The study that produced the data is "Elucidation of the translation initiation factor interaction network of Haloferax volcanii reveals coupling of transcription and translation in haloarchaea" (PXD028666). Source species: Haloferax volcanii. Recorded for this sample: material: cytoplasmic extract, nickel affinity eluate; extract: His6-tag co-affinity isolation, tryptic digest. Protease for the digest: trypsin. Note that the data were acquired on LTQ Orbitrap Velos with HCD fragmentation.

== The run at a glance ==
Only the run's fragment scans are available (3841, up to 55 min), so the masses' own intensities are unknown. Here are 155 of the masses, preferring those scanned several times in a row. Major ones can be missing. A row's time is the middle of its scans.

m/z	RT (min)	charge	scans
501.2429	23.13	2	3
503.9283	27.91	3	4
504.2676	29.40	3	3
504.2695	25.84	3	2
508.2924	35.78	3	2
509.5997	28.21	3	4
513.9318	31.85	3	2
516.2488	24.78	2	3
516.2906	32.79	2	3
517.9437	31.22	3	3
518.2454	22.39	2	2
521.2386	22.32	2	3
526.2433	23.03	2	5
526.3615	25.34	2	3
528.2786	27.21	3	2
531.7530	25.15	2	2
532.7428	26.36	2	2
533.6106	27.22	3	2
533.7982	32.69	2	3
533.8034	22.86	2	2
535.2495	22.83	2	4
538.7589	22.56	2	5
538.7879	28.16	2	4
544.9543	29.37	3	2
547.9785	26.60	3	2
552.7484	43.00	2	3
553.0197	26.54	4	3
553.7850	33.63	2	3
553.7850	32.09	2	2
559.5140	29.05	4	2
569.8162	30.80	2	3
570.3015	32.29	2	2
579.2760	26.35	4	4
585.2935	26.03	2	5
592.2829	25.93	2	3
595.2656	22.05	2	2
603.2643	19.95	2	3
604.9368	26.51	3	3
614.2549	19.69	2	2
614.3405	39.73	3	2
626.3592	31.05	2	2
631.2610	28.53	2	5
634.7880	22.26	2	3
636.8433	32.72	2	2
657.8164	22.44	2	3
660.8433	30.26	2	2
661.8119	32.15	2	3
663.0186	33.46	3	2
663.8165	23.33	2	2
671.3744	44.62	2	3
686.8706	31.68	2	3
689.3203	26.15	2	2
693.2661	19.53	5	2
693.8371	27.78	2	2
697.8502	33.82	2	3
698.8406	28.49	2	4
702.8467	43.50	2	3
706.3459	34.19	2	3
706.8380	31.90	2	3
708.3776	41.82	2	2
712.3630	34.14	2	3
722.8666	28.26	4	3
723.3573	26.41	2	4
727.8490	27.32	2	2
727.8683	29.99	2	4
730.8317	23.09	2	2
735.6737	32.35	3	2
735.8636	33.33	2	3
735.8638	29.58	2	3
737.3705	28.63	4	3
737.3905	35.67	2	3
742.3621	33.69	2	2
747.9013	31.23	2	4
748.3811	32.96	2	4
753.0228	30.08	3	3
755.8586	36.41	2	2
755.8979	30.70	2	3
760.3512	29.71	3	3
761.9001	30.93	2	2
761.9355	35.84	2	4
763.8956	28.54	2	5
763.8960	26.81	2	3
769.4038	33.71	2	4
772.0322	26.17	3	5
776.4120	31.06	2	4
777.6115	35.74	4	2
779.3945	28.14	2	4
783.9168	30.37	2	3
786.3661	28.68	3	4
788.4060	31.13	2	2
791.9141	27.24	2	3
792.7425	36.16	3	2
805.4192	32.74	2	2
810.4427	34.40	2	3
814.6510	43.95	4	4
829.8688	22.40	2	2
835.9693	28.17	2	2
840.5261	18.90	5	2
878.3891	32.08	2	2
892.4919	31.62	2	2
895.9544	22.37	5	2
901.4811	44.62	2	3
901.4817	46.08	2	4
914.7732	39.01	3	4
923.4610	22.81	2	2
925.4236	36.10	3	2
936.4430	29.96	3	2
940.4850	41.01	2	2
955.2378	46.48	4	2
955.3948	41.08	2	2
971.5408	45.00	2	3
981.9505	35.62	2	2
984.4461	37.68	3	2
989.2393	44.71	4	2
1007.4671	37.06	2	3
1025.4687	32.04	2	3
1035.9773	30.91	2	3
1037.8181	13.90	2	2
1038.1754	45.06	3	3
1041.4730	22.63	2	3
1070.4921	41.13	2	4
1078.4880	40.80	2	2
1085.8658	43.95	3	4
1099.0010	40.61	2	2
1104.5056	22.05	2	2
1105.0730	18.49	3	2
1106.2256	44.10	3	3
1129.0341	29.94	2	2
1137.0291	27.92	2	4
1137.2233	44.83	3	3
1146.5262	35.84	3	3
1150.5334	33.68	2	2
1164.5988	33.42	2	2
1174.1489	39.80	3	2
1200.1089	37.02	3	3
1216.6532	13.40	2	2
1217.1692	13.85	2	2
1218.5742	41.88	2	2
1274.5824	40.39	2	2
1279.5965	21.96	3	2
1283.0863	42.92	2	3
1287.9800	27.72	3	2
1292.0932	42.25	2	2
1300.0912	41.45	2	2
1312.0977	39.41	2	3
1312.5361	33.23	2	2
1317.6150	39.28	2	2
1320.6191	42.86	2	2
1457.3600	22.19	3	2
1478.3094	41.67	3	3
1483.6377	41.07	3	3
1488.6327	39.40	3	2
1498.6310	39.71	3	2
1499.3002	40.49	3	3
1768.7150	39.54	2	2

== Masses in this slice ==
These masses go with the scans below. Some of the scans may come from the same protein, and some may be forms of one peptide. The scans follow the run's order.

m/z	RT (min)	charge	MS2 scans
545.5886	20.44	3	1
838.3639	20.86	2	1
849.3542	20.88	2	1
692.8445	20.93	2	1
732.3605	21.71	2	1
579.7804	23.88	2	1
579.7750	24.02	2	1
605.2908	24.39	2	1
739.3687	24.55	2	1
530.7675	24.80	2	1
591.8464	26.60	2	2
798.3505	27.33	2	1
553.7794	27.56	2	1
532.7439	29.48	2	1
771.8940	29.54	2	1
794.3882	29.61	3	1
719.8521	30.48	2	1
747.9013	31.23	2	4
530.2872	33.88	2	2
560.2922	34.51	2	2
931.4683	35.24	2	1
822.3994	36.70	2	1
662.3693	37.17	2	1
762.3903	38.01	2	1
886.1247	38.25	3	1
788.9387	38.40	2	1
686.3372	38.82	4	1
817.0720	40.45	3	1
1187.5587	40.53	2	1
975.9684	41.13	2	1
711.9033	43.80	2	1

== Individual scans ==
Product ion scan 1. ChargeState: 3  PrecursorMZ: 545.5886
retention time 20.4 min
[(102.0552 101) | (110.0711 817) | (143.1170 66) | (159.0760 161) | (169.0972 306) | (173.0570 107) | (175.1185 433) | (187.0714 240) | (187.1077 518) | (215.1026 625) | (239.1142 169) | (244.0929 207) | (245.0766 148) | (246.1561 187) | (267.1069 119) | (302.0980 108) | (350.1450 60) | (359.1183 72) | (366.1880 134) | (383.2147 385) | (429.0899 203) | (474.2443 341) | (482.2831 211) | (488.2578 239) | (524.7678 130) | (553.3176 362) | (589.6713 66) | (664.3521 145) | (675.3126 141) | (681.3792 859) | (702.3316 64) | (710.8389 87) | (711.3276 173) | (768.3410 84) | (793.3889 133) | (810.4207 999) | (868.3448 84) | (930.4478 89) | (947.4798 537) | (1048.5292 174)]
Rank 1: VDAGDETHEQAVHAR [confident, 99%]
Protein: DUF371 domain-containing protein (FQA18_15195, A0A6C0UPR4)
Peak annotations: 102.06 = immonium E | 110.07 = immonium H | 159.08 = internal DA-CO | 173.06 = internal GD | 175.12 = y1+ | 187.07 = internal DA | 187.11 = a2+ | 215.10 = b2+ | 239.11 = internal TH | 244.09 = internal DAG | 245.08 = internal DE | 246.16 = y2+ | 267.11 = internal HE | 302.10 = internal GDE | 359.12 = internal DAGD | 366.19 = y3-NH3+ | 383.21 = y3+ | 474.24 = y8++ | 482.28 = y4+ | 524.77 = y9++ | 553.32 = y5+ | 664.35 = y6-NH3+ | 675.31 = y12++ | 681.38 = y6+ | 768.34 = y14++ | 793.39 = y7-NH3+ | 810.42 = y7+ | 930.45 = y8-NH3+ | 947.48 = y8+ | 1048.53 = y9+

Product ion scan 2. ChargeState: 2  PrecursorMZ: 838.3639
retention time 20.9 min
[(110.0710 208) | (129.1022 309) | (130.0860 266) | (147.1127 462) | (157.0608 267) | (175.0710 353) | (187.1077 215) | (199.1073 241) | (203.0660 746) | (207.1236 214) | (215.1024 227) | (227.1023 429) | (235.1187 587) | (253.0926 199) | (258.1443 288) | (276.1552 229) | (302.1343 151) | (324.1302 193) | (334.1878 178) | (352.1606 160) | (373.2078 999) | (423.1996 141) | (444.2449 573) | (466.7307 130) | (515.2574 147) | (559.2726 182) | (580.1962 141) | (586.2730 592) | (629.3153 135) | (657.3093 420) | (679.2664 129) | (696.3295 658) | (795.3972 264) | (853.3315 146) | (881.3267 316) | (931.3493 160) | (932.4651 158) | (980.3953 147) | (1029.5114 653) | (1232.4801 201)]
Rank 1: SDVDDDPHVHDAPEK [confident, 99%]
Protein: NAD(P)H-dependent oxidoreductase subunit E (JK351_03005, A0A8T5CJ66)
Peak annotations: 110.07 = immonium H | 129.10 = y1-H2O+ | 130.09 = y1-NH3+ | 147.11 = y1+ | 175.07 = a2+ | 187.11 = internal DV-CO | 199.11 = internal PE-CO | 203.07 = b2+ | 207.12 = internal PH-CO | 215.10 = internal DV | 227.10 = internal PE | 235.12 = internal PH | 253.09 = internal HD | 258.14 = y2-H2O+ | 276.16 = y2+ | 302.13 = b3+ | 324.13 = internal HDA | 334.19 = internal PHV | 352.16 = internal VHD | 373.21 = y3+ | 423.20 = internal VHDA | 444.24 = y4+ | 466.73 = y8++ | 515.26 = y9++ | 559.27 = y5+ | 586.27 = internal PHVHD | 657.31 = internal PHVHDA | 696.33 = y6+ | 795.40 = y7+ | 853.33 = a8+ | 881.33 = b8+ | 932.47 = y8+ | 980.40 = b9+ | 1029.51 = y9+ | 1232.48 = b11+

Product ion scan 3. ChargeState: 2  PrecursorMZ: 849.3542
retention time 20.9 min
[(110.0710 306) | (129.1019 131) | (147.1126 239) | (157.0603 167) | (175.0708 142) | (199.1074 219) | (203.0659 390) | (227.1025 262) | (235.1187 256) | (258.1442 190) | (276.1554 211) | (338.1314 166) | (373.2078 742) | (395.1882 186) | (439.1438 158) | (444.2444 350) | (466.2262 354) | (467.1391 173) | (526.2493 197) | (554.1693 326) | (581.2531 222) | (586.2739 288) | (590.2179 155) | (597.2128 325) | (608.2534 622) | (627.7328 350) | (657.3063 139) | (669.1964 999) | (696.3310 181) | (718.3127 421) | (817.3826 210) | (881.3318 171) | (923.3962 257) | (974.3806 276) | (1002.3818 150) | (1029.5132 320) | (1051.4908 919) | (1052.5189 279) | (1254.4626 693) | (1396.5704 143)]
Relative to scan 2, this peptide measures about 21.98 Da heavier. Recurring here: that scan's b2+, b8+, y1+, y2+, y3+ and y4+. Shifted by that mass: scan 2's b11+ to 1254.46, y5+ to 581.25, y6+ to 718.31, y7+ to 817.38, y9+ to 1051.49.
Rank 1: SDVDDDPHVHDAPEK, carrying a sodium ion in place of a proton (+21.982 Da) at an undetermined site [probable, 90%]
Protein: NAD(P)H-dependent oxidoreductase subunit E (JK351_03005, A0A8T5CJ66)
Peak annotations: 110.07 = immonium H | 129.10 = y1-H2O+ | 147.11 = y1+ | 175.07 = a2+ | 199.11 = internal PE-CO | 203.07 = b2+ | 227.10 = internal PE | 235.12 = internal PH | 258.14 = y2-H2O+ | 276.16 = y2+ | 373.21 = y3+ | 444.24 = y4+ | 526.25 = y9++ | 581.25 = y5+ | 608.25 = internal PHVHD[Cation:Na] | 627.73 = b11++ | 718.31 = y6+ | 817.38 = y7+ | 881.33 = b8+ | 1051.49 = y9+ | 1254.46 = b11+ | 1396.57 = y12+

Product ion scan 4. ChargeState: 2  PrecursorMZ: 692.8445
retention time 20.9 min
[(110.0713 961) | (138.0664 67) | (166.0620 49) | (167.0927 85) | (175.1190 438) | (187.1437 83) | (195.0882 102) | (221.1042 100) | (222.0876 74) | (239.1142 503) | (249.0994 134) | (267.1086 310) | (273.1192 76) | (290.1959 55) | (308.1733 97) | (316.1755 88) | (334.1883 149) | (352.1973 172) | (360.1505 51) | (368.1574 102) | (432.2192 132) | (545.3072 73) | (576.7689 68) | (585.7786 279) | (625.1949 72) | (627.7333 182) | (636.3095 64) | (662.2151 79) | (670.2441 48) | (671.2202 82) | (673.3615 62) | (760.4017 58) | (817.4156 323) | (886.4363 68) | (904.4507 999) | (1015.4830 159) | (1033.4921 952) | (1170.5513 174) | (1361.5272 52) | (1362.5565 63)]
Rank 1: ITHESGSQIAADR [confident, 99%]
Protein: Type IV pilin N-terminal domain-containing protein (JK351_10340, A0A8T5CZW9)
Peak annotations: 110.07 = immonium H | 175.12 = y1+ | 187.14 = a2+ | 221.10 = internal TH-H2O | 239.11 = internal TH | 249.10 = internal HE-H2O | 267.11 = internal HE | 273.12 = y2-NH3+ | 334.19 = b3-H2O+ | 352.20 = b3+ | 360.15 = internal SGSQ | 368.16 = internal THE | 432.22 = y4+ | 545.31 = y5+ | 576.77 = y11-H2O++ | 585.78 = y11++ | 636.31 = y12++ | 673.36 = y6+ | 760.40 = y7+ | 817.42 = y8+ | 886.44 = y9-H2O+ | 904.45 = y9+ | 1015.48 = y10-H2O+ | 1033.49 = y10+ | 1170.55 = y11+

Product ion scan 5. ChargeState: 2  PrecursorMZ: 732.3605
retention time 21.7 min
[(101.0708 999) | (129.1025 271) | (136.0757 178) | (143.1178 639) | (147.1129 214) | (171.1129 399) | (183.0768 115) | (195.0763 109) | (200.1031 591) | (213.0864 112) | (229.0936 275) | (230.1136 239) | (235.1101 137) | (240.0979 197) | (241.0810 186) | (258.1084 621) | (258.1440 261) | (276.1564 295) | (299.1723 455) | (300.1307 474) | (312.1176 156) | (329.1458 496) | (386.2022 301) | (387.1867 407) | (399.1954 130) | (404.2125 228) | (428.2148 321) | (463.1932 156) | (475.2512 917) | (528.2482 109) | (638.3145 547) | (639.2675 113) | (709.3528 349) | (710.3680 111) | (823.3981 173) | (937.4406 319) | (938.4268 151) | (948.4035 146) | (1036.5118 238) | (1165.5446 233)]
Rank 1: VAQEVNNAYAQEK [confident, 99%]
Protein: Extracellular solute-binding protein (JK351_04630, A0A8T5CLX9)
Peak annotations: 101.07 = immonium Q | 129.10 = y1-H2O+ | 136.08 = immonium Y | 143.12 = a2+ | 147.11 = y1+ | 171.11 = b2+ | 200.10 = internal AQ | 229.09 = internal NN | 230.11 = internal QE-CO | 235.11 = internal AY | 240.10 = internal QE-H2O | 258.11 = internal QE | 258.14 = y2-H2O+ | 276.16 = y2+ | 299.17 = b3+ | 300.13 = internal NNA | 329.15 = internal AQE | 386.20 = y3-H2O+ | 387.19 = y3-NH3+ | 404.21 = y3+ | 428.21 = b4+ | 463.19 = internal NNAY | 475.25 = y4+ | 638.31 = y5+ | 709.35 = y6+ | 823.40 = y7+ | 937.44 = y8+ | 1036.51 = y9+ | 1165.54 = y10+

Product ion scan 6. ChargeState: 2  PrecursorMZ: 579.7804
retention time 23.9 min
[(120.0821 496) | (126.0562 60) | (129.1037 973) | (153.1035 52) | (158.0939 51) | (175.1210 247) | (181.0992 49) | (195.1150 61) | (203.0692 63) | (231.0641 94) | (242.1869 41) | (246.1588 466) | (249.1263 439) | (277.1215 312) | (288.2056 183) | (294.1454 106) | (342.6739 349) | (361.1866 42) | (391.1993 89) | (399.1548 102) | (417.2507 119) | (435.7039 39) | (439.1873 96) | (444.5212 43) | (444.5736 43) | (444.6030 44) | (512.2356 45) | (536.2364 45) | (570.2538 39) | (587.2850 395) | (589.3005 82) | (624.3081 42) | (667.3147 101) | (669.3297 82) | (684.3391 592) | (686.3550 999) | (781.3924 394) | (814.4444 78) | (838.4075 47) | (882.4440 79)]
Rank 1: FETPPPEDAR [probable, 90%]
Protein: Alpha/beta hydrolase family protein (JK351_09940, A0A8T5C0D8)
Peak annotations: 120.08 = immonium F | 158.09 = y1-NH3+ | 175.12 = y1+ | 195.12 = internal PP | 246.16 = y2+ | 249.13 = a2+ | 277.12 = b2+ | 294.15 = y5++ | 342.67 = y6++ | 361.19 = y3+ | 391.20 = y7++ | 439.19 = internal PPED | 570.25 = y5-NH3+ | 587.29 = y5+ | 667.31 = y6-NH3+ | 669.33 = b6+ | 684.34 = y6+ | 781.39 = y7+ | 882.44 = y8+

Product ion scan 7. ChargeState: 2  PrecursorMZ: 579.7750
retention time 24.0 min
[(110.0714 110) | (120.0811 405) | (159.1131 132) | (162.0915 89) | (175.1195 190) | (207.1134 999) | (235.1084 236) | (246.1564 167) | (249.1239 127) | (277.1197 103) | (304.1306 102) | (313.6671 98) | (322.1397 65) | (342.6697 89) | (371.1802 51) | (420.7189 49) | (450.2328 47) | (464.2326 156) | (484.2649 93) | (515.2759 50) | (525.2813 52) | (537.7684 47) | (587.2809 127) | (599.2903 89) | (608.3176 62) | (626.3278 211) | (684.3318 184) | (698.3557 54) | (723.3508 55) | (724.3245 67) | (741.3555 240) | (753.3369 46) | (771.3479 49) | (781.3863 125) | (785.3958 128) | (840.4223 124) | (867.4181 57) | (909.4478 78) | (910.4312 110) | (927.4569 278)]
Same precursor as scan 6 and at about the same time. Shared peaks include that scan's b2+, y1+, y2+, y5+, y6+, y6++ and y7+.
Rank 1: FETPPPEDAR [probable, 95%]
Protein: Alpha/beta hydrolase family protein (JK351_09940, A0A8T5C0D8)
Peak annotations: 120.08 = immonium F | 175.12 = y1+ | 246.16 = y2+ | 249.12 = a2+ | 277.12 = b2+ | 342.67 = y6++ | 587.28 = y5+ | 684.33 = y6+ | 781.39 = y7+

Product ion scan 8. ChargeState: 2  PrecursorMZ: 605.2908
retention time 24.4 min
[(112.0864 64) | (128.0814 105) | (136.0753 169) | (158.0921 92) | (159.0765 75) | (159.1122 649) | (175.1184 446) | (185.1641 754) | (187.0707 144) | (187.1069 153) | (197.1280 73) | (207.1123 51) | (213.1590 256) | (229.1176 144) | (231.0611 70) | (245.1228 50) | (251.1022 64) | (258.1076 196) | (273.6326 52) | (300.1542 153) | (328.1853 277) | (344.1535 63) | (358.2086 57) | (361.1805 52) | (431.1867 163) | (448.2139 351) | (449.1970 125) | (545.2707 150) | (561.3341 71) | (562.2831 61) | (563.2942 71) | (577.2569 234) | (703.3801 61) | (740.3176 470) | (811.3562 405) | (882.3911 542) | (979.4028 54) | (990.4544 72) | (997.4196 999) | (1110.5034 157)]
Rank 1: VLDAAYESGER [confident, 99%]
Protein: Gfo/Idh/MocA family oxidoreductase (JK351_02440, A0A8T5BXU4)
Peak annotations: 112.09 = immonium R-NH3 | 136.08 = immonium Y | 158.09 = y1-NH3+ | 159.08 = internal DA-CO | 175.12 = y1+ | 185.16 = a2+ | 187.07 = internal DA | 213.16 = b2+ | 229.12 = internal LD | 258.11 = internal DAA | 300.15 = internal LDA | 328.19 = b3+ | 344.15 = y3-NH3+ | 361.18 = y3+ | 431.19 = y4-NH3+ | 448.21 = y4+ | 577.26 = y5+ | 740.32 = y6+ | 811.36 = y7+ | 882.39 = y8+ | 979.40 = y9-H2O+ | 997.42 = y9+ | 1110.50 = y10+

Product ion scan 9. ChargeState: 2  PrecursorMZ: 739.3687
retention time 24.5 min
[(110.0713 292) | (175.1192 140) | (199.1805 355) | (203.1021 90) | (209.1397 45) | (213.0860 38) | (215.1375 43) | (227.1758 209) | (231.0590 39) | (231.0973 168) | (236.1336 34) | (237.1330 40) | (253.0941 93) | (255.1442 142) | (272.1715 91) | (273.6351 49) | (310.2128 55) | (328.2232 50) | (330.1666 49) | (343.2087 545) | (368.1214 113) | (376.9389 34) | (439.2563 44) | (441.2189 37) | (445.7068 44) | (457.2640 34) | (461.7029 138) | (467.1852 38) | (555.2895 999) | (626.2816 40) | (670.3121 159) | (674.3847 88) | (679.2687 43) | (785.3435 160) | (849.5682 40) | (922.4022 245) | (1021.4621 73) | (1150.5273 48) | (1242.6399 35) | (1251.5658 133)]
Rank 1: LITEVHDDPDAPR [confident, 99%]
Protein: S1 RNA-binding domain-containing protein (JK352_11595, A0A8T5CZ79)
Peak annotations: 110.07 = immonium H | 175.12 = y1+ | 199.18 = a2+ | 203.10 = internal TE-CO | 209.14 = internal VH-CO | 213.09 = internal DP | 215.14 = internal IT | 227.18 = b2+ | 231.06 = internal DD | 231.10 = internal TE | 237.13 = internal VH | 253.09 = internal HD | 255.14 = y2-NH3+ | 272.17 = y2+ | 310.21 = b3-H2O+ | 328.22 = b3+ | 330.17 = internal TEV | 343.21 = y3+ | 368.12 = internal HDD | 439.26 = b4-H2O+ | 457.26 = b4+ | 461.70 = y8++ | 467.19 = internal VHDD | 555.29 = y5+ | 626.28 = y11++ | 670.31 = y6+ | 785.34 = y7+ | 922.40 = y8+ | 1021.46 = y9+ | 1251.57 = y11+

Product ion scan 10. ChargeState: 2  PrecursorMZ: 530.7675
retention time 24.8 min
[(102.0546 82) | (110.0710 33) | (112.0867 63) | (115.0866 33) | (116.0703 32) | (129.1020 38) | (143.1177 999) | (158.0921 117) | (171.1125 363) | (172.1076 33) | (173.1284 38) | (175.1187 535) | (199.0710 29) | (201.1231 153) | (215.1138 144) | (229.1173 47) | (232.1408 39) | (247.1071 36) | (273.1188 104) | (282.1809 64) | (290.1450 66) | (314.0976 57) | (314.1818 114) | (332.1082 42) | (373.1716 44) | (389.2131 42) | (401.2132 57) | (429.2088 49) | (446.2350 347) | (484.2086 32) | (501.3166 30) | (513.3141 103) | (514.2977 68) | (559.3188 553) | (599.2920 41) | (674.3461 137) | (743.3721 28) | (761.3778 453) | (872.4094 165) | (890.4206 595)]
Rank 1: AVESDLGVDR [confident, 99%]
Protein: NAD(P)H-dependent oxidoreductase subunit E (JK351_03005, A0A8T5CJ66)
Peak annotations: 102.05 = immonium E | 112.09 = immonium R-NH3 | 143.12 = a2+ | 158.09 = y1-NH3+ | 171.11 = b2+ | 175.12 = y1+ | 201.12 = internal VE-CO | 229.12 = internal VE | 273.12 = y2-NH3+ | 290.15 = y2+ | 314.10 = internal ESD-H2O | 332.11 = internal ESD | 373.17 = internal SDLG | 389.21 = y3+ | 429.21 = y4-NH3+ | 446.24 = y4+ | 559.32 = y5+ | 674.35 = y6+ | 743.37 = y7-H2O+ | 761.38 = y7+ | 872.41 = y8-H2O+ | 890.42 = y8+

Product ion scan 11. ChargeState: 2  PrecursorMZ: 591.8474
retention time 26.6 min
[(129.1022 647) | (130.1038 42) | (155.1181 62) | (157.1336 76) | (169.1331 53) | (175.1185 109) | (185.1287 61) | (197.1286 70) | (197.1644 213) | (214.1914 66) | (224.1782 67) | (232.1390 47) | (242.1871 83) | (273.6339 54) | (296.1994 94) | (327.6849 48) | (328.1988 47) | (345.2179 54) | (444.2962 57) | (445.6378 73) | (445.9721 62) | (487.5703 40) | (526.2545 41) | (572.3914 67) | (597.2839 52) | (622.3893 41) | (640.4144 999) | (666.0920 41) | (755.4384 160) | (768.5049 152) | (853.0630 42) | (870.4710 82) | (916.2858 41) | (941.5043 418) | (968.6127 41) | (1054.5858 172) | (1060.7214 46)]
Rank 1: KLDEIAPAGLR [probable, 85%] / something unlisted [unlikely, 15%]
Protein: Aspartate aminotransferase family protein (JK351_02145, A0A8T5CWK1)
Peak annotations: 175.12 = y1+ | 214.19 = a2+ | 224.18 = b2-H2O+ | 242.19 = b2+ | 328.20 = y3-NH3+ | 941.50 = y9+ | 1054.59 = y10+

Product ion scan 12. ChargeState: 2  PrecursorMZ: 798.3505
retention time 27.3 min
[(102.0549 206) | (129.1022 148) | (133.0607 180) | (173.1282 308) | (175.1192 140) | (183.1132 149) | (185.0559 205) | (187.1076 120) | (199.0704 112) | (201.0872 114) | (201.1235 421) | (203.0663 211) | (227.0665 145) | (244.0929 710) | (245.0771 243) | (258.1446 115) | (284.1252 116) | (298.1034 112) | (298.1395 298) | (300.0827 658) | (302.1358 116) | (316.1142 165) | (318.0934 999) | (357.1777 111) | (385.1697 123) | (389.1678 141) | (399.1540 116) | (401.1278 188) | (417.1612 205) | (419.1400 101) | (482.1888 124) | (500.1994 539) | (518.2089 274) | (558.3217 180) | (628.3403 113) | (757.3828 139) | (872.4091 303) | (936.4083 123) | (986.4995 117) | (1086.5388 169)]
Rank 1: EDAETIDEGLEM[Oxidation]AR at M+1 [likely, 65%] / something unlisted [unlikely, 35%]
Protein: Anthranilate phosphoribosyltransferase (JK351_08275, A0A8T5CB29), if the peptide is right
Peak annotations: 102.05 = a1+ | 175.12 = y1+ | 227.07 = b2-H2O+ | 245.08 = b2+ | 298.10 = b3-H2O+ | 316.11 = b3+ | 628.34 = y6-CH4SO+ | 757.38 = y7-CH4SO+ | 872.41 = y8-CH4SO+ | 936.41 = y8+ | 1086.54 = y10-CH4SO+

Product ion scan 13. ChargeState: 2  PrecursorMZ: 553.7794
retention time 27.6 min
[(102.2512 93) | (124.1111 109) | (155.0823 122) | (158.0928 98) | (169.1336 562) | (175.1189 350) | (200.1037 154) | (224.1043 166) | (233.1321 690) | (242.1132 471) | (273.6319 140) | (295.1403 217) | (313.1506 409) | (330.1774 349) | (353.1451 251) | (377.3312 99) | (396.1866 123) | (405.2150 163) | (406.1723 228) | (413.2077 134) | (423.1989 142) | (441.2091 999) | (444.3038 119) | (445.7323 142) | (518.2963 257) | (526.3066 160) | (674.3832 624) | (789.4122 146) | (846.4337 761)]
Rank 1: M[Oxidation]LGDGVLTER [confident, 99%]
Protein: NAD(P)H-dependent oxidoreductase subunit E (JK351_03005, A0A8T5CJ66)
Peak annotations: 158.09 = y1-NH3+ | 175.12 = y1+ | 233.13 = a2+ | 405.22 = y3+ | 518.30 = y4+ | 674.38 = y6+ | 789.41 = y7+ | 846.43 = y8+

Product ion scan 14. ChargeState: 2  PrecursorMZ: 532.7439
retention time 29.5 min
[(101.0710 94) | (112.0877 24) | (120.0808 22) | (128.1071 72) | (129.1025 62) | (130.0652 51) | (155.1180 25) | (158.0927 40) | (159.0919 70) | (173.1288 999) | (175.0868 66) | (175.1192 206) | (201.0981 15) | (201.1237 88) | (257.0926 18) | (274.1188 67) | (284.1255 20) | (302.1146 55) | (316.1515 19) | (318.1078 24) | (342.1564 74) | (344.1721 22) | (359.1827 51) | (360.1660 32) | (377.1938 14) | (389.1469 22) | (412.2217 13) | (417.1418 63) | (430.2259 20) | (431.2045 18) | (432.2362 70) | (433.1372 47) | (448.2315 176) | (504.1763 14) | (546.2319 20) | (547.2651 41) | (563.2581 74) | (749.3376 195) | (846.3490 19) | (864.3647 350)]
Rank 1: TVDTEQESR [unlikely, 30%] / something unlisted [likely, 70%]
Protein: Uncharacterized protein (JK351_10240, A0A8T5CDL7), if the peptide is right
Peak annotations: 101.07 = immonium Q | 112.09 = immonium R-NH3 | 158.09 = y1-NH3+ | 173.13 = a2+ | 175.12 = y1+ | 201.12 = b2+ | 316.15 = b3+ | 546.23 = b5+ | 749.34 = y6+ | 846.35 = y7-H2O+ | 864.36 = y7+

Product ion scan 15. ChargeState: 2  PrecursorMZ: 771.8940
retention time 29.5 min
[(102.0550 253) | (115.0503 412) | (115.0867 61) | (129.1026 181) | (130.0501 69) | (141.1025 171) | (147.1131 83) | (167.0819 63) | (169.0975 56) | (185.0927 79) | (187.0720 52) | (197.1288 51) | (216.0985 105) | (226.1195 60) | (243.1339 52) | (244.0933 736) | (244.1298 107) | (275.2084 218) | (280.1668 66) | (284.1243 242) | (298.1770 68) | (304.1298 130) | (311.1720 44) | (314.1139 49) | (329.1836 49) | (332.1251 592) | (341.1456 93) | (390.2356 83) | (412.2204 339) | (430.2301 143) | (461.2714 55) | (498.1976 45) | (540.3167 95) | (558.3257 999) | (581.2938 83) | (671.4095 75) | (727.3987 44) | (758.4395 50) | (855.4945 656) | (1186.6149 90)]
Rank 1: unknown

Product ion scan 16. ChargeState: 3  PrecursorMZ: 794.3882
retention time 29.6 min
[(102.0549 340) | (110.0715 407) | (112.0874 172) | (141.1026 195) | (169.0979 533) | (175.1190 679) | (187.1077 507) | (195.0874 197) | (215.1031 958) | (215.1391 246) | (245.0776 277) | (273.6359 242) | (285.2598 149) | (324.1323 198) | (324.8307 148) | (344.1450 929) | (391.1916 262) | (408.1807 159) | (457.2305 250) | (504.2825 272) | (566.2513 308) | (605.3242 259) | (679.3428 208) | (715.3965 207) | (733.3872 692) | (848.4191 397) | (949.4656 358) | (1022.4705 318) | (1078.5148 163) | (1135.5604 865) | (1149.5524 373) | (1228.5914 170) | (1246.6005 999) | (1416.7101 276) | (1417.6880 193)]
Rank 1: VDEIIEEHGLPAETDQTITDR [confident, 99%]
Protein: Helix-turn-helix domain-containing protein (FQA18_09180, A0A558GAX7)
Peak annotations: 102.05 = immonium E | 110.07 = immonium H | 112.09 = immonium R-NH3 | 141.10 = internal PA-CO | 169.10 = internal PA | 175.12 = y1+ | 187.11 = a2+ | 195.09 = internal HG | 215.10 = b2+ | 215.14 = internal TI | 245.08 = internal DE | 324.13 = internal EHG | 344.15 = b3+ | 391.19 = y3+ | 457.23 = b4+ | 504.28 = y4+ | 605.32 = y5+ | 733.39 = y6+ | 848.42 = y7+ | 949.47 = y8+ | 1022.47 = b9+ | 1078.51 = y9+ | 1135.56 = b10+ | 1149.55 = y10+ | 1228.59 = y11-H2O+ | 1246.60 = y11+ | 1416.71 = y13+

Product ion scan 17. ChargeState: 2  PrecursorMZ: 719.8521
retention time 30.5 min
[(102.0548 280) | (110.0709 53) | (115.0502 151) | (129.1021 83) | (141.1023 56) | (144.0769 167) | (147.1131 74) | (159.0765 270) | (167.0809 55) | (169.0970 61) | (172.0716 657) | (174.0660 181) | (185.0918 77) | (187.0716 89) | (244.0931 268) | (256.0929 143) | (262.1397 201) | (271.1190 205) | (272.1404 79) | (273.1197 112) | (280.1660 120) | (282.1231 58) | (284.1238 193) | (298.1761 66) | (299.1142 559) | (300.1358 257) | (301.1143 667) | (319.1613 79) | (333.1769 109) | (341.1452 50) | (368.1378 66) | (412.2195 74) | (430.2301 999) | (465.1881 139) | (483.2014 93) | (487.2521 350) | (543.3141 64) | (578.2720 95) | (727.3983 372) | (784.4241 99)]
Rank 1: unidentified

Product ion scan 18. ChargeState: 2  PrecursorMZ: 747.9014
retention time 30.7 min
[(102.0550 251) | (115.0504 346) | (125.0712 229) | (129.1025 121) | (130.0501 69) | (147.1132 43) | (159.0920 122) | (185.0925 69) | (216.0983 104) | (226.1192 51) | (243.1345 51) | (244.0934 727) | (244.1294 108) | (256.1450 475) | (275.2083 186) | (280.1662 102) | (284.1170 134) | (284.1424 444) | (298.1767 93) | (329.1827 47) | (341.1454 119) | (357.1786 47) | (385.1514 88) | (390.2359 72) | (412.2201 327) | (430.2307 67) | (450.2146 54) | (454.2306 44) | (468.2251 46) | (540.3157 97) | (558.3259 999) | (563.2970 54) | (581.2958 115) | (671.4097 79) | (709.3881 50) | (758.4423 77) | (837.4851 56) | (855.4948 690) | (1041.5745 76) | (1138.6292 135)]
Rank 1: EGGLPWPSIPADKK [likely, 75%] / something unlisted [unlikely, 25%]
Peak annotations: 102.06 = a1+ | 115.05 = internal GG | 129.10 = y1-H2O+ | 147.11 = y1+ | 159.09 = immonium W | 185.09 = internal PS | 216.10 = a3+ | 244.09 = b3+ | 244.13 = internal DK | 256.15 = internal PW-CO | 275.21 = y2+ | 280.17 = internal PSI-H2O | 284.14 = internal PW | 298.18 = internal PSI | 329.18 = a4+ | 357.18 = b4+ | 390.24 = y3+ | 412.22 = internal PADK | 454.23 = b5+ | 468.23 = internal PWPS | 540.32 = y5-H2O+ | 558.33 = y5+ | 581.30 = internal PSIPAD | 671.41 = y6+ | 758.44 = y7+ | 837.49 = y8-H2O+ | 855.49 = y8+ | 1041.57 = y9+ | 1138.63 = y10+

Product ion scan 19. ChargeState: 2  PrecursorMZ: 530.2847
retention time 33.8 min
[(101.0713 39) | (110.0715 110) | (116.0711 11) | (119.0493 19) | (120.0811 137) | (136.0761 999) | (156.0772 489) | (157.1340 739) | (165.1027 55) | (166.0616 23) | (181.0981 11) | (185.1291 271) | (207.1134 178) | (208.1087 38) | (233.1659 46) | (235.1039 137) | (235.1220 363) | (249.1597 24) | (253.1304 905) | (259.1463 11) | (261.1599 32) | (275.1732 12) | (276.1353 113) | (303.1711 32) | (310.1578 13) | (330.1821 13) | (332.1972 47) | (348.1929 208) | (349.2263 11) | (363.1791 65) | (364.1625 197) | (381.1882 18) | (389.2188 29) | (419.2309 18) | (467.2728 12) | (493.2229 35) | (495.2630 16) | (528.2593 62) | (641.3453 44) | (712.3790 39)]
Rank 1: AGENRLAVMV [unlikely, 30%] / something unlisted [likely, 70%]
Protein: Beta-galactosidase (lacZ, P00722, Escherichia coli), if the peptide is right
Peak annotations: 101.07 = a2+ | 348.19 = y3+ | 419.23 = y4+ | 528.26 = b5+ | 641.35 = b6+ | 712.38 = b7+

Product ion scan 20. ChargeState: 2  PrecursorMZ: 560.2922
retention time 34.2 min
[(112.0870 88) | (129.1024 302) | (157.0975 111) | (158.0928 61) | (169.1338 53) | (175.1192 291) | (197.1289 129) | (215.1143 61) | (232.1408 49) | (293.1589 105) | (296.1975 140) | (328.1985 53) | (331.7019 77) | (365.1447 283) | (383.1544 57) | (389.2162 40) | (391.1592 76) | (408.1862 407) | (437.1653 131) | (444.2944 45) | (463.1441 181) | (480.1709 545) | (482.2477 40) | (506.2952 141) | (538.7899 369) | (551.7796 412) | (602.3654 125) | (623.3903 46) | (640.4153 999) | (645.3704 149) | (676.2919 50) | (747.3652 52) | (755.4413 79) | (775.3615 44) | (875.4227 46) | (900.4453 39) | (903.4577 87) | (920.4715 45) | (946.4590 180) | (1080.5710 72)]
Rank 1: VGEGDAFVAVR [confident, 99%]
Protein: Phosphoenolpyruvate synthase (ppsA, A0A558G8R4)
Peak annotations: 112.09 = immonium R-NH3 | 129.10 = a2+ | 157.10 = b2+ | 158.09 = y1-NH3+ | 175.12 = y1+ | 328.20 = y3-NH3+ | 331.70 = y6++ | 389.22 = y7++ | 391.16 = internal GDAF | 444.29 = y4+ | 482.25 = y9++ | 551.78 = prec-NH3++ | 645.37 = y6-NH3+ | 676.29 = b7+ | 747.37 = a8+ | 775.36 = b8+ | 946.46 = y9-NH3+

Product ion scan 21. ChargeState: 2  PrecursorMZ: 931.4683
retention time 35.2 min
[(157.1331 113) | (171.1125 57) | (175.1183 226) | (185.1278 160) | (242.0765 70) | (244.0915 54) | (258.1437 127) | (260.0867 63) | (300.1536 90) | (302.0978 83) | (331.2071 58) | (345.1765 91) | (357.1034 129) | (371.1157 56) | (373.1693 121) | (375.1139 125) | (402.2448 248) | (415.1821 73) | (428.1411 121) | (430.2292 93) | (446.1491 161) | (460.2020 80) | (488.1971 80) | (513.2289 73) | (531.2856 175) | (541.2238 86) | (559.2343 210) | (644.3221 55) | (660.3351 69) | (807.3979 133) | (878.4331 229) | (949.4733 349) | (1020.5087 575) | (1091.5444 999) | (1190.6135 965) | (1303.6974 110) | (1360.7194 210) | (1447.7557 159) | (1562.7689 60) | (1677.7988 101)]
Rank 1: IADDSGIVAAAAFEEAGVR [confident, 99%]
Protein: S1 RNA-binding domain-containing protein (JK352_11595, A0A8T5CZ79)
Peak annotations: 157.13 = a2+ | 171.11 = internal GI | 175.12 = y1+ | 185.13 = b2+ | 242.08 = internal DSG-H2O | 258.14 = internal SGI | 260.09 = internal DSG | 300.15 = b3+ | 302.10 = internal ADD | 331.21 = y3+ | 373.17 = internal DSGI | 375.11 = internal DDSG | 402.24 = y4+ | 415.18 = b4+ | 531.29 = y5+ | 541.22 = b6-H2O+ | 559.23 = b6+ | 660.34 = y6+ | 807.40 = y7+ | 878.43 = y8+ | 949.47 = y9+ | 1020.51 = y10+ | 1091.54 = y11+ | 1190.61 = y12+ | 1303.70 = y13+ | 1360.72 = y14+ | 1447.76 = y15+ | 1562.77 = y16+ | 1677.80 = y17+

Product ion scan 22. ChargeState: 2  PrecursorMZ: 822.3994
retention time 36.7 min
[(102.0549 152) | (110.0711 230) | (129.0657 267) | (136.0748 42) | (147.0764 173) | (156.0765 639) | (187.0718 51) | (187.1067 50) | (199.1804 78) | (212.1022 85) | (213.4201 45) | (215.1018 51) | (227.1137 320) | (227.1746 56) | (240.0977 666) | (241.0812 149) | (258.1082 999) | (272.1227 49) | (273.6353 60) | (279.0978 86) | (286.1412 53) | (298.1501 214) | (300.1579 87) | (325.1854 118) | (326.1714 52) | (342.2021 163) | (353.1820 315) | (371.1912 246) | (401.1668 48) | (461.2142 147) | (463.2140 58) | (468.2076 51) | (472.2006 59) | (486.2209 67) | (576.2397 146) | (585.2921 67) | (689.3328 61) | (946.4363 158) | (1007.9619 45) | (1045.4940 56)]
Rank 1: EQLLDVGEALDYAAH [confident, 98%]
Protein: S1 RNA-binding domain-containing protein (JK352_11595, A0A8T5CZ79)
Peak annotations: 102.05 = a1+ | 110.07 = immonium H | 136.07 = immonium Y | 156.08 = y1+ | 187.07 = internal GE | 187.11 = internal DV-CO | 199.18 = internal LL-CO | 215.10 = internal DV | 227.11 = y2+ | 227.17 = internal LL | 240.10 = b2-H2O+ | 241.08 = b2-NH3+ | 258.11 = b2+ | 272.12 = internal DVG | 279.10 = internal DY | 286.14 = internal VGE | 298.15 = y3+ | 300.16 = internal ALD | 342.20 = internal LLD | 353.18 = b3-H2O+ | 371.19 = b3+ | 401.17 = internal DVGE | 461.21 = y4+ | 576.24 = y5+ | 1045.49 = y10+

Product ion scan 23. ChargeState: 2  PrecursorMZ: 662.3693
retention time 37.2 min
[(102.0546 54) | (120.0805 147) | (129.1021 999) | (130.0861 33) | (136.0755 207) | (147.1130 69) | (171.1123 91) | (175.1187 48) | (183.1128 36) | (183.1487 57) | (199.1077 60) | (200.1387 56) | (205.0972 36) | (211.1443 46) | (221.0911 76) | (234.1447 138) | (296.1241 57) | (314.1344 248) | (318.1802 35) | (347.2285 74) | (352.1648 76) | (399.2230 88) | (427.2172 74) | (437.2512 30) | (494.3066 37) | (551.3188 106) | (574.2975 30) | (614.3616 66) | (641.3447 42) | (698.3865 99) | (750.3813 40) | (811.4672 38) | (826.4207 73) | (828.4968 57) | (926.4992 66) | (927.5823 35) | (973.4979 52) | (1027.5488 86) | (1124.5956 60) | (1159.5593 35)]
Rank 1: AKPTDIFGFLSK [confident, 99%]
Protein: Alpha/beta hydrolase family protein (JK351_09940, A0A8T5C0D8)
Peak annotations: 120.08 = immonium F | 129.10 = y1-H2O+ | 130.09 = y1-NH3+ | 147.11 = y1+ | 183.11 = b2-NH3+ | 200.14 = b2+ | 234.14 = y2+ | 296.12 = internal PTD-H2O | 314.13 = internal PTD | 318.18 = internal IFG | 347.23 = y3+ | 352.16 = internal FGF | 427.22 = internal PTDI | 551.32 = y5+ | 698.39 = y6+ | 811.47 = y7+ | 926.50 = y8+ | 1027.55 = y9+ | 1124.60 = y10+

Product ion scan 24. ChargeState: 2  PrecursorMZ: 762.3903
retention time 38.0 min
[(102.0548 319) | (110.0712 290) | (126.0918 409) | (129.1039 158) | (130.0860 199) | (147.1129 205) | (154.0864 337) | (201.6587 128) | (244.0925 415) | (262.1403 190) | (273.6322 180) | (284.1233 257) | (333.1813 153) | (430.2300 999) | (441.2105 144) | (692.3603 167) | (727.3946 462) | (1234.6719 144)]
Rank 1: TGVIENLTEHPDAK [possible, 55%] / something unlisted [possible, 45%]
Protein: Acyl-peptide hydrolase (FQA18_13425, A0A558G8T0), if the peptide is right
Peak annotations: 102.05 = immonium E | 110.07 = immonium H | 129.10 = y1-H2O+ | 130.09 = y1-NH3+ | 147.11 = y1+ | 244.09 = internal EN | 284.12 = internal PDA | 333.18 = y3+ | 430.23 = y4+ | 727.39 = b7+

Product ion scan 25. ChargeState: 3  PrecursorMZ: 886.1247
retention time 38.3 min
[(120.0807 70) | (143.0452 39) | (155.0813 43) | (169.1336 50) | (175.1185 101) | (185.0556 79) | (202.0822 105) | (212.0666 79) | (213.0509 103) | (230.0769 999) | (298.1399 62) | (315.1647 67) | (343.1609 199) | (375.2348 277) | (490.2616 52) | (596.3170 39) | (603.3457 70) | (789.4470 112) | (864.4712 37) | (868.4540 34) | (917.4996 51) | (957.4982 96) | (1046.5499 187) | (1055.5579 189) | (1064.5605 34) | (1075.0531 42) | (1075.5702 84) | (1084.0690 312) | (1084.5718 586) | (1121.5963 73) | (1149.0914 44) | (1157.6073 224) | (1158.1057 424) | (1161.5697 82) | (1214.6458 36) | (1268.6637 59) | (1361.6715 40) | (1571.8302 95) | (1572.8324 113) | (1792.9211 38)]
Rank 1: DNLFGPVGERPITVDEQSVLDSIR [confident, 99%]
Protein: Extracellular solute-binding protein (JK351_04630, A0A8T5CLX9)
Peak annotations: 120.08 = immonium F | 155.08 = internal GP | 175.12 = y1+ | 202.08 = a2+ | 212.07 = b2-H2O+ | 213.05 = b2-NH3+ | 230.08 = b2+ | 315.16 = a3+ | 343.16 = b3+ | 375.23 = y3+ | 490.26 = y4+ | 603.35 = y5+ | 789.45 = y7+ | 864.47 = y15++ | 917.50 = y8+ | 957.50 = y17++ | 1046.55 = y9+ | 1055.56 = y19++ | 1075.05 = b20-H2O++ | 1075.57 = y20-NH3++ | 1084.07 = b20++ | 1084.57 = b20++ isotope | 1149.09 = y21-NH3++ | 1157.61 = y21++ | 1158.11 = y21++ isotope | 1161.57 = y10+ | 1361.67 = y12+ | 1571.83 = y14+ | 1572.83 = y14+ isotope

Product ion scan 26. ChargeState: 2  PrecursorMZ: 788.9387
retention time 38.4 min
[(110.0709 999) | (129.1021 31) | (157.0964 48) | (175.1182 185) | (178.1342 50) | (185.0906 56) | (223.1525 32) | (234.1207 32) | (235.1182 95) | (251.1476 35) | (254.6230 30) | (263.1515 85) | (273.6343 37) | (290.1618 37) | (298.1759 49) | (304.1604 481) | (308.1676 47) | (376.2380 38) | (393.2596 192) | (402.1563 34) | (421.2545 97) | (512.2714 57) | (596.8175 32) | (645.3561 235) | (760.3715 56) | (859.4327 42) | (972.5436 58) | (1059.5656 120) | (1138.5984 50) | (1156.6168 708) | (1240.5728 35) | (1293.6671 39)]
Rank 1: LGIHPSLVDLLDER [confident, 99%]
Protein: NAD(P)H-dependent oxidoreductase subunit E (JK351_03005, A0A8T5CJ66)
Peak annotations: 110.07 = immonium H | 157.10 = internal PS-CO | 175.12 = y1+ | 185.09 = internal PS | 223.15 = internal IH-CO | 235.12 = internal HP | 251.15 = internal IH | 298.18 = internal PSL | 304.16 = y2+ | 393.26 = a4+ | 402.16 = y3-NH3+ | 421.25 = b4+ | 512.27 = internal PSLVD | 645.36 = y5+ | 1059.57 = y9+ | 1138.60 = y10-H2O+ | 1156.62 = y10+ | 1293.67 = y11+

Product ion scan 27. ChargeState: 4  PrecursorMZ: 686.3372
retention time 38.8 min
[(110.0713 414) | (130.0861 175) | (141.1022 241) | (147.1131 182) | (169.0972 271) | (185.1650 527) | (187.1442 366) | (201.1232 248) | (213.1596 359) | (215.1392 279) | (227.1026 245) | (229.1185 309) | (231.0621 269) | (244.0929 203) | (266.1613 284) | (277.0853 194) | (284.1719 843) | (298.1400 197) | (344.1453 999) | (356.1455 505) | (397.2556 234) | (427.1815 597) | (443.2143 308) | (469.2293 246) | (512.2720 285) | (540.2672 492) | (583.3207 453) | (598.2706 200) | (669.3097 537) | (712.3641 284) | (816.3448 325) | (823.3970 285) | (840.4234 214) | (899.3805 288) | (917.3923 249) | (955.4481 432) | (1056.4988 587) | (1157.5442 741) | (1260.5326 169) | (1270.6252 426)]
Rank 1: APEEIEM[Oxidation]TLDDLVLTTDQEGEIHK [probable, 90%]
Protein: ATP-binding protein (JK351_12610, A0A8T5CEP5)
Peak annotations: 110.07 = immonium H | 130.09 = y1-NH3+ | 141.10 = a2+ | 147.11 = y1+ | 169.10 = b2+ | 185.17 = internal LV-CO | 187.14 = internal TL-CO | 201.12 = internal LD-CO | 213.16 = internal LV | 215.14 = internal TL | 227.10 = internal PE | 229.12 = internal LD | 231.06 = internal DD | 244.09 = internal DQ | 266.16 = y2-H2O+ | 277.09 = internal EM[Oxidation] | 284.17 = y2+ | 298.14 = b3+ | 344.15 = internal LDD | 356.15 = internal PEE | 397.26 = y3+ | 427.18 = b4+ | 443.21 = internal DDLV | 469.23 = internal PEEI | 512.27 = a5+ | 540.27 = b5+ | 583.32 = y5+ | 598.27 = internal PEEIE | 669.31 = b6+ | 712.36 = y6+ | 816.34 = b7+ | 823.40 = y7-NH3+ | 840.42 = y7+ | 899.38 = b8-H2O+ | 917.39 = b8+ | 955.45 = y8+ | 1056.50 = y9+ | 1157.54 = y10+ | 1260.53 = b11+ | 1270.63 = y11+

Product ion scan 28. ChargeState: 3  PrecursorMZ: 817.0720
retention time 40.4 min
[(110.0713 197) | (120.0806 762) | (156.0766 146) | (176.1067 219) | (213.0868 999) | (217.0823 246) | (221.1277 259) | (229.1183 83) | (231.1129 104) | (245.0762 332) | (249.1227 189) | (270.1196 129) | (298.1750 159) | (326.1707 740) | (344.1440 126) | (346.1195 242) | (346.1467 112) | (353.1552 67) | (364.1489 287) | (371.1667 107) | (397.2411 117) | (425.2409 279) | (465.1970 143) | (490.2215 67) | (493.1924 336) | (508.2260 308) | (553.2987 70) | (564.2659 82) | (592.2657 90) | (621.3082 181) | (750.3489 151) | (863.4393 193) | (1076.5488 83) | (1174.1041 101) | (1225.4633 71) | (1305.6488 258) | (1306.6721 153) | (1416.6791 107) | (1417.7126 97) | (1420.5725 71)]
Rank 1: FTDEVPDIVQSAANVIELHTNH [confident, 99%]
Protein: Helix-turn-helix domain-containing protein (FQA18_09180, A0A558GAX7)
Peak annotations: 110.07 = immonium H | 120.08 = immonium F | 156.08 = y1+ | 213.09 = internal PD | 217.08 = internal TD | 221.13 = a2+ | 229.12 = internal EV | 231.11 = b2-H2O+ | 245.08 = internal DE | 249.12 = b2+ | 270.12 = y2+ | 326.17 = internal EVP | 344.14 = internal DEV | 353.16 = y3-H2O+ | 364.15 = b3+ | 371.17 = y3+ | 425.24 = internal VPDI | 465.20 = a4+ | 493.19 = b4+ | 508.23 = y4+ | 553.30 = internal PDIVQ | 564.27 = a5+ | 592.27 = b5+ | 621.31 = y5+ | 750.35 = y6+ | 863.44 = y7+ | 1076.55 = y9+ | 1305.65 = y12+ | 1416.68 = y13-NH3+

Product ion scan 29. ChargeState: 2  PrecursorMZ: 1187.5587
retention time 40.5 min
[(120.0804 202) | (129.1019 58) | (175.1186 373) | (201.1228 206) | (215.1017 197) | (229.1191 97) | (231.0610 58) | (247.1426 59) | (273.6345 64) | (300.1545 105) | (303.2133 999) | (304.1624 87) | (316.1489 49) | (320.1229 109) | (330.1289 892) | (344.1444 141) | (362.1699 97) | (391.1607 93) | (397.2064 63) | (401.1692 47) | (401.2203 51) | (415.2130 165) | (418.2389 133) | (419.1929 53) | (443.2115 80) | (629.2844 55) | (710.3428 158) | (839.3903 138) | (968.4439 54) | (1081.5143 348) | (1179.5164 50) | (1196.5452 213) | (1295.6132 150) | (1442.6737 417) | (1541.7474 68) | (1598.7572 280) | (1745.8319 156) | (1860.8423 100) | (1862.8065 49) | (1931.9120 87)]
Rank 1: VDDIADFGVFVDLEEYEDKR [confident, 99%]
Protein: Translation initiation factor 2 subunit alpha (eif2a, A0A558G7Y3)
Peak annotations: 120.08 = immonium F | 175.12 = y1+ | 201.12 = internal DI-CO | 215.10 = b2+ | 229.12 = internal DI | 231.06 = internal DD | 247.14 = internal VF | 300.15 = internal DIA | 303.21 = y2+ | 304.16 = internal FGV | 320.12 = internal DFG | 330.13 = b3+ | 344.14 = internal DDI | 362.17 = internal FVD | 391.16 = internal ADFG | 401.22 = y3-NH3+ | 418.24 = y3+ | 419.19 = internal DFGV | 443.21 = b4+ | 629.28 = b6+ | 710.34 = y5+ | 839.39 = y6+ | 968.44 = y7+ | 1081.51 = y8+ | 1179.52 = y9-NH3+ | 1196.55 = y9+ | 1295.61 = y10+ | 1442.67 = y11+ | 1541.75 = y12+ | 1598.76 = y13+ | 1745.83 = y14+ | 1860.84 = y15+ | 1931.91 = y16+

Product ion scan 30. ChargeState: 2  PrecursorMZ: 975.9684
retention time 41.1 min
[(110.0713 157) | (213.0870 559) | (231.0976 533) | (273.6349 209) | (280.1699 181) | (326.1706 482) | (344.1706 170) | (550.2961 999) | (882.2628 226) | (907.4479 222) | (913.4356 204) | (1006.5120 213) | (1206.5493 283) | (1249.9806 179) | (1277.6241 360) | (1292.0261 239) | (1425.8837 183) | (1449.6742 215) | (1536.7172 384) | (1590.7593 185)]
Rank 1: ETIASGDAEAVLEDLRDF [probable, 90%]
Protein: Anthranilate phosphoribosyltransferase (JK351_08275, A0A8T5CB29)
Peak annotations: 213.09 = b2-H2O+ | 231.10 = b2+ | 326.17 = b3-H2O+ | 550.30 = y4+ | 907.45 = y7+ | 1006.51 = y8+ | 1277.62 = y11+ | 1449.67 = y13+ | 1536.72 = y14+ | 1590.76 = y15-NH3+

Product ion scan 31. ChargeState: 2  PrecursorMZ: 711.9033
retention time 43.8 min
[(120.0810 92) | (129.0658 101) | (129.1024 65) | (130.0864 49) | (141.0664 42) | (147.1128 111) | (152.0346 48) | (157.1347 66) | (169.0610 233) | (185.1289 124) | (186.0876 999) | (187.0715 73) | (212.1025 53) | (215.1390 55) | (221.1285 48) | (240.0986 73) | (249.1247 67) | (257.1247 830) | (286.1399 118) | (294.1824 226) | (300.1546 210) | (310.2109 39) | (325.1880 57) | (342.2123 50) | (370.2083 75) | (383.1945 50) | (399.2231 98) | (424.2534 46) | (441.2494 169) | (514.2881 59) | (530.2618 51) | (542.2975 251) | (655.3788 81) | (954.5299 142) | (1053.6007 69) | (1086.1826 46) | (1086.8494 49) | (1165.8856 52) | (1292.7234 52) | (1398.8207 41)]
Rank 1: GQALVGELITFFK [confident, 99%]
Protein: Iron ABC transporter substrate-binding protein (JK351_10040, A0A8T5CF08)
Peak annotations: 120.08 = immonium F | 129.10 = y1-H2O+ | 130.09 = y1-NH3+ | 147.11 = y1+ | 157.13 = internal AL-CO | 169.06 = b2-NH3+ | 185.13 = internal AL | 186.09 = b2+ | 187.07 = internal GE | 215.14 = internal IT | 221.13 = internal TF-CO | 240.10 = b3-NH3+ | 249.12 = internal TF | 257.12 = b3+ | 286.14 = internal VGE | 294.18 = y2+ | 300.15 = internal GEL | 342.21 = a4+ | 370.21 = b4+ | 399.22 = internal LVGE | 441.25 = y3+ | 542.30 = y4+ | 655.38 = y5+ | 954.53 = y8+ | 1053.60 = y9+

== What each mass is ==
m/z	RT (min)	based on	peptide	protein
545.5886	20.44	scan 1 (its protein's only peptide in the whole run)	VDAGDETHEQAVHAR	DUF371 domain-containing protein (A0A6C0UPR4) (rests on one peptide)
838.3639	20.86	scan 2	SDVDDDPHVHDAPEK	NAD(P)H-dependent oxidoreductase subunit E (A0A8T5CJ66)
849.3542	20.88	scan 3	SDVDDDPHVHDAPEK + a sodium ion in place of a proton (+21.982 Da) (site open)	NAD(P)H-dependent oxidoreductase subunit E (A0A8T5CJ66)
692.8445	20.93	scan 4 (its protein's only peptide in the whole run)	ITHESGSQIAADR	Type IV pilin N-terminal domain-containing protein (A0A8T5CZW9) (rests on one peptide)
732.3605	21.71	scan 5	VAQEVNNAYAQEK	Extracellular solute-binding protein (A0A8T5CLX9)
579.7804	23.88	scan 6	FETPPPEDAR	Alpha/beta hydrolase family protein (A0A8T5C0D8)
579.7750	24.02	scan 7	FETPPPEDAR	Alpha/beta hydrolase family protein (A0A8T5C0D8)
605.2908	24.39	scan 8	VLDAAYESGER	Gfo/Idh/MocA family oxidoreductase (A0A8T5BXU4)
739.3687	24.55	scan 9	LITEVHDDPDAPR	S1 RNA-binding domain-containing protein (A0A8T5CZ79)
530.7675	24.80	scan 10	AVESDLGVDR	NAD(P)H-dependent oxidoreductase subunit E (A0A8T5CJ66)
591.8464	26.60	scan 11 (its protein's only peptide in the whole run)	KLDEIAPAGLR	Aspartate aminotransferase family protein (A0A8T5CWK1) (rests on one peptide)
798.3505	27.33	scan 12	EDAETIDEGLEM[Oxidation]AR at M+1 (uncertain)	Anthranilate phosphoribosyltransferase (A0A8T5CB29), if the peptide is right
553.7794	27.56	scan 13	M[Oxidation]LGDGVLTER	NAD(P)H-dependent oxidoreductase subunit E (A0A8T5CJ66)
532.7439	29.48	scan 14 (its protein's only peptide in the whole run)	TVDTEQESR (only a guess)	Uncharacterized protein (A0A8T5CDL7), if the peptide is right (rests on one peptide)
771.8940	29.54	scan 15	unassigned	-
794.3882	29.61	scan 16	VDEIIEEHGLPAETDQTITDR	Helix-turn-helix domain-containing protein (A0A558GAX7)
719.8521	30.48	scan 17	unassigned	-
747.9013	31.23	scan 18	EGGLPWPSIPADKK (uncertain)	-
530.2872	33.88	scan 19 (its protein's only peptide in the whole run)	AGENRLAVMV (only a guess)	lacZ, if the peptide is right (rests on one peptide)
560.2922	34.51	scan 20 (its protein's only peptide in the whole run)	VGEGDAFVAVR	ppsA (rests on one peptide)
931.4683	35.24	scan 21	IADDSGIVAAAAFEEAGVR	S1 RNA-binding domain-containing protein (A0A8T5CZ79)
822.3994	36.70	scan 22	EQLLDVGEALDYAAH	S1 RNA-binding domain-containing protein (A0A8T5CZ79)
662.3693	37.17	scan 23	AKPTDIFGFLSK	Alpha/beta hydrolase family protein (A0A8T5C0D8)
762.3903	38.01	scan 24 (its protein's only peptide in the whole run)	TGVIENLTEHPDAK (uncertain)	Acyl-peptide hydrolase (A0A558G8T0), if the peptide is right (rests on one peptide)
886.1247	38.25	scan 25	DNLFGPVGERPITVDEQSVLDSIR	Extracellular solute-binding protein (A0A8T5CLX9)
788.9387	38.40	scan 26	LGIHPSLVDLLDER	NAD(P)H-dependent oxidoreductase subunit E (A0A8T5CJ66)
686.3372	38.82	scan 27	APEEIEM[Oxidation]TLDDLVLTTDQEGEIHK	ATP-binding protein (A0A8T5CEP5)
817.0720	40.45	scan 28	FTDEVPDIVQSAANVIELHTNH	Helix-turn-helix domain-containing protein (A0A558GAX7)
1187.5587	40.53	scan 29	VDDIADFGVFVDLEEYEDKR	eif2a
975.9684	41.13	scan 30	ETIASGDAEAVLEDLRDF	Anthranilate phosphoribosyltransferase (A0A8T5CB29)
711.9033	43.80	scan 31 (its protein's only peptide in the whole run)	GQALVGELITFFK	Iron ABC transporter substrate-binding protein (A0A8T5CF08) (rests on one peptide)

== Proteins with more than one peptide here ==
- Scans 2, 3, 10, 13 and 26: 4 peptides of NAD(P)H-dependent oxidoreductase subunit E (JK351_03005, A0A8T5CJ66). These scans cover residues 111-124, 127-136, 208-217 and 302-316 of its 406 residues.
- Scans 5 and 25: 2 peptides of Extracellular solute-binding protein (JK351_04630, A0A8T5CLX9). These scans cover residues 273-296 and 479-491 of its 512 residues.
- Scans 6, 7 and 23: 2 peptides of Alpha/beta hydrolase family protein (JK351_09940, A0A8T5C0D8). These scans cover residues 125-136 and 145-154 of its 485 residues.
- Scans 9, 21 and 22: 3 peptides of S1 RNA-binding domain-containing protein (JK352_11595, A0A8T5CZ79). These scans cover residues 146-164, 280-292 and 442-456 of its 638 residues.
- Scans 16 and 28: 2 peptides of Helix-turn-helix domain-containing protein (FQA18_09180, A0A558GAX7). These scans cover residues 154-174 and 232-253 of its 253 residues.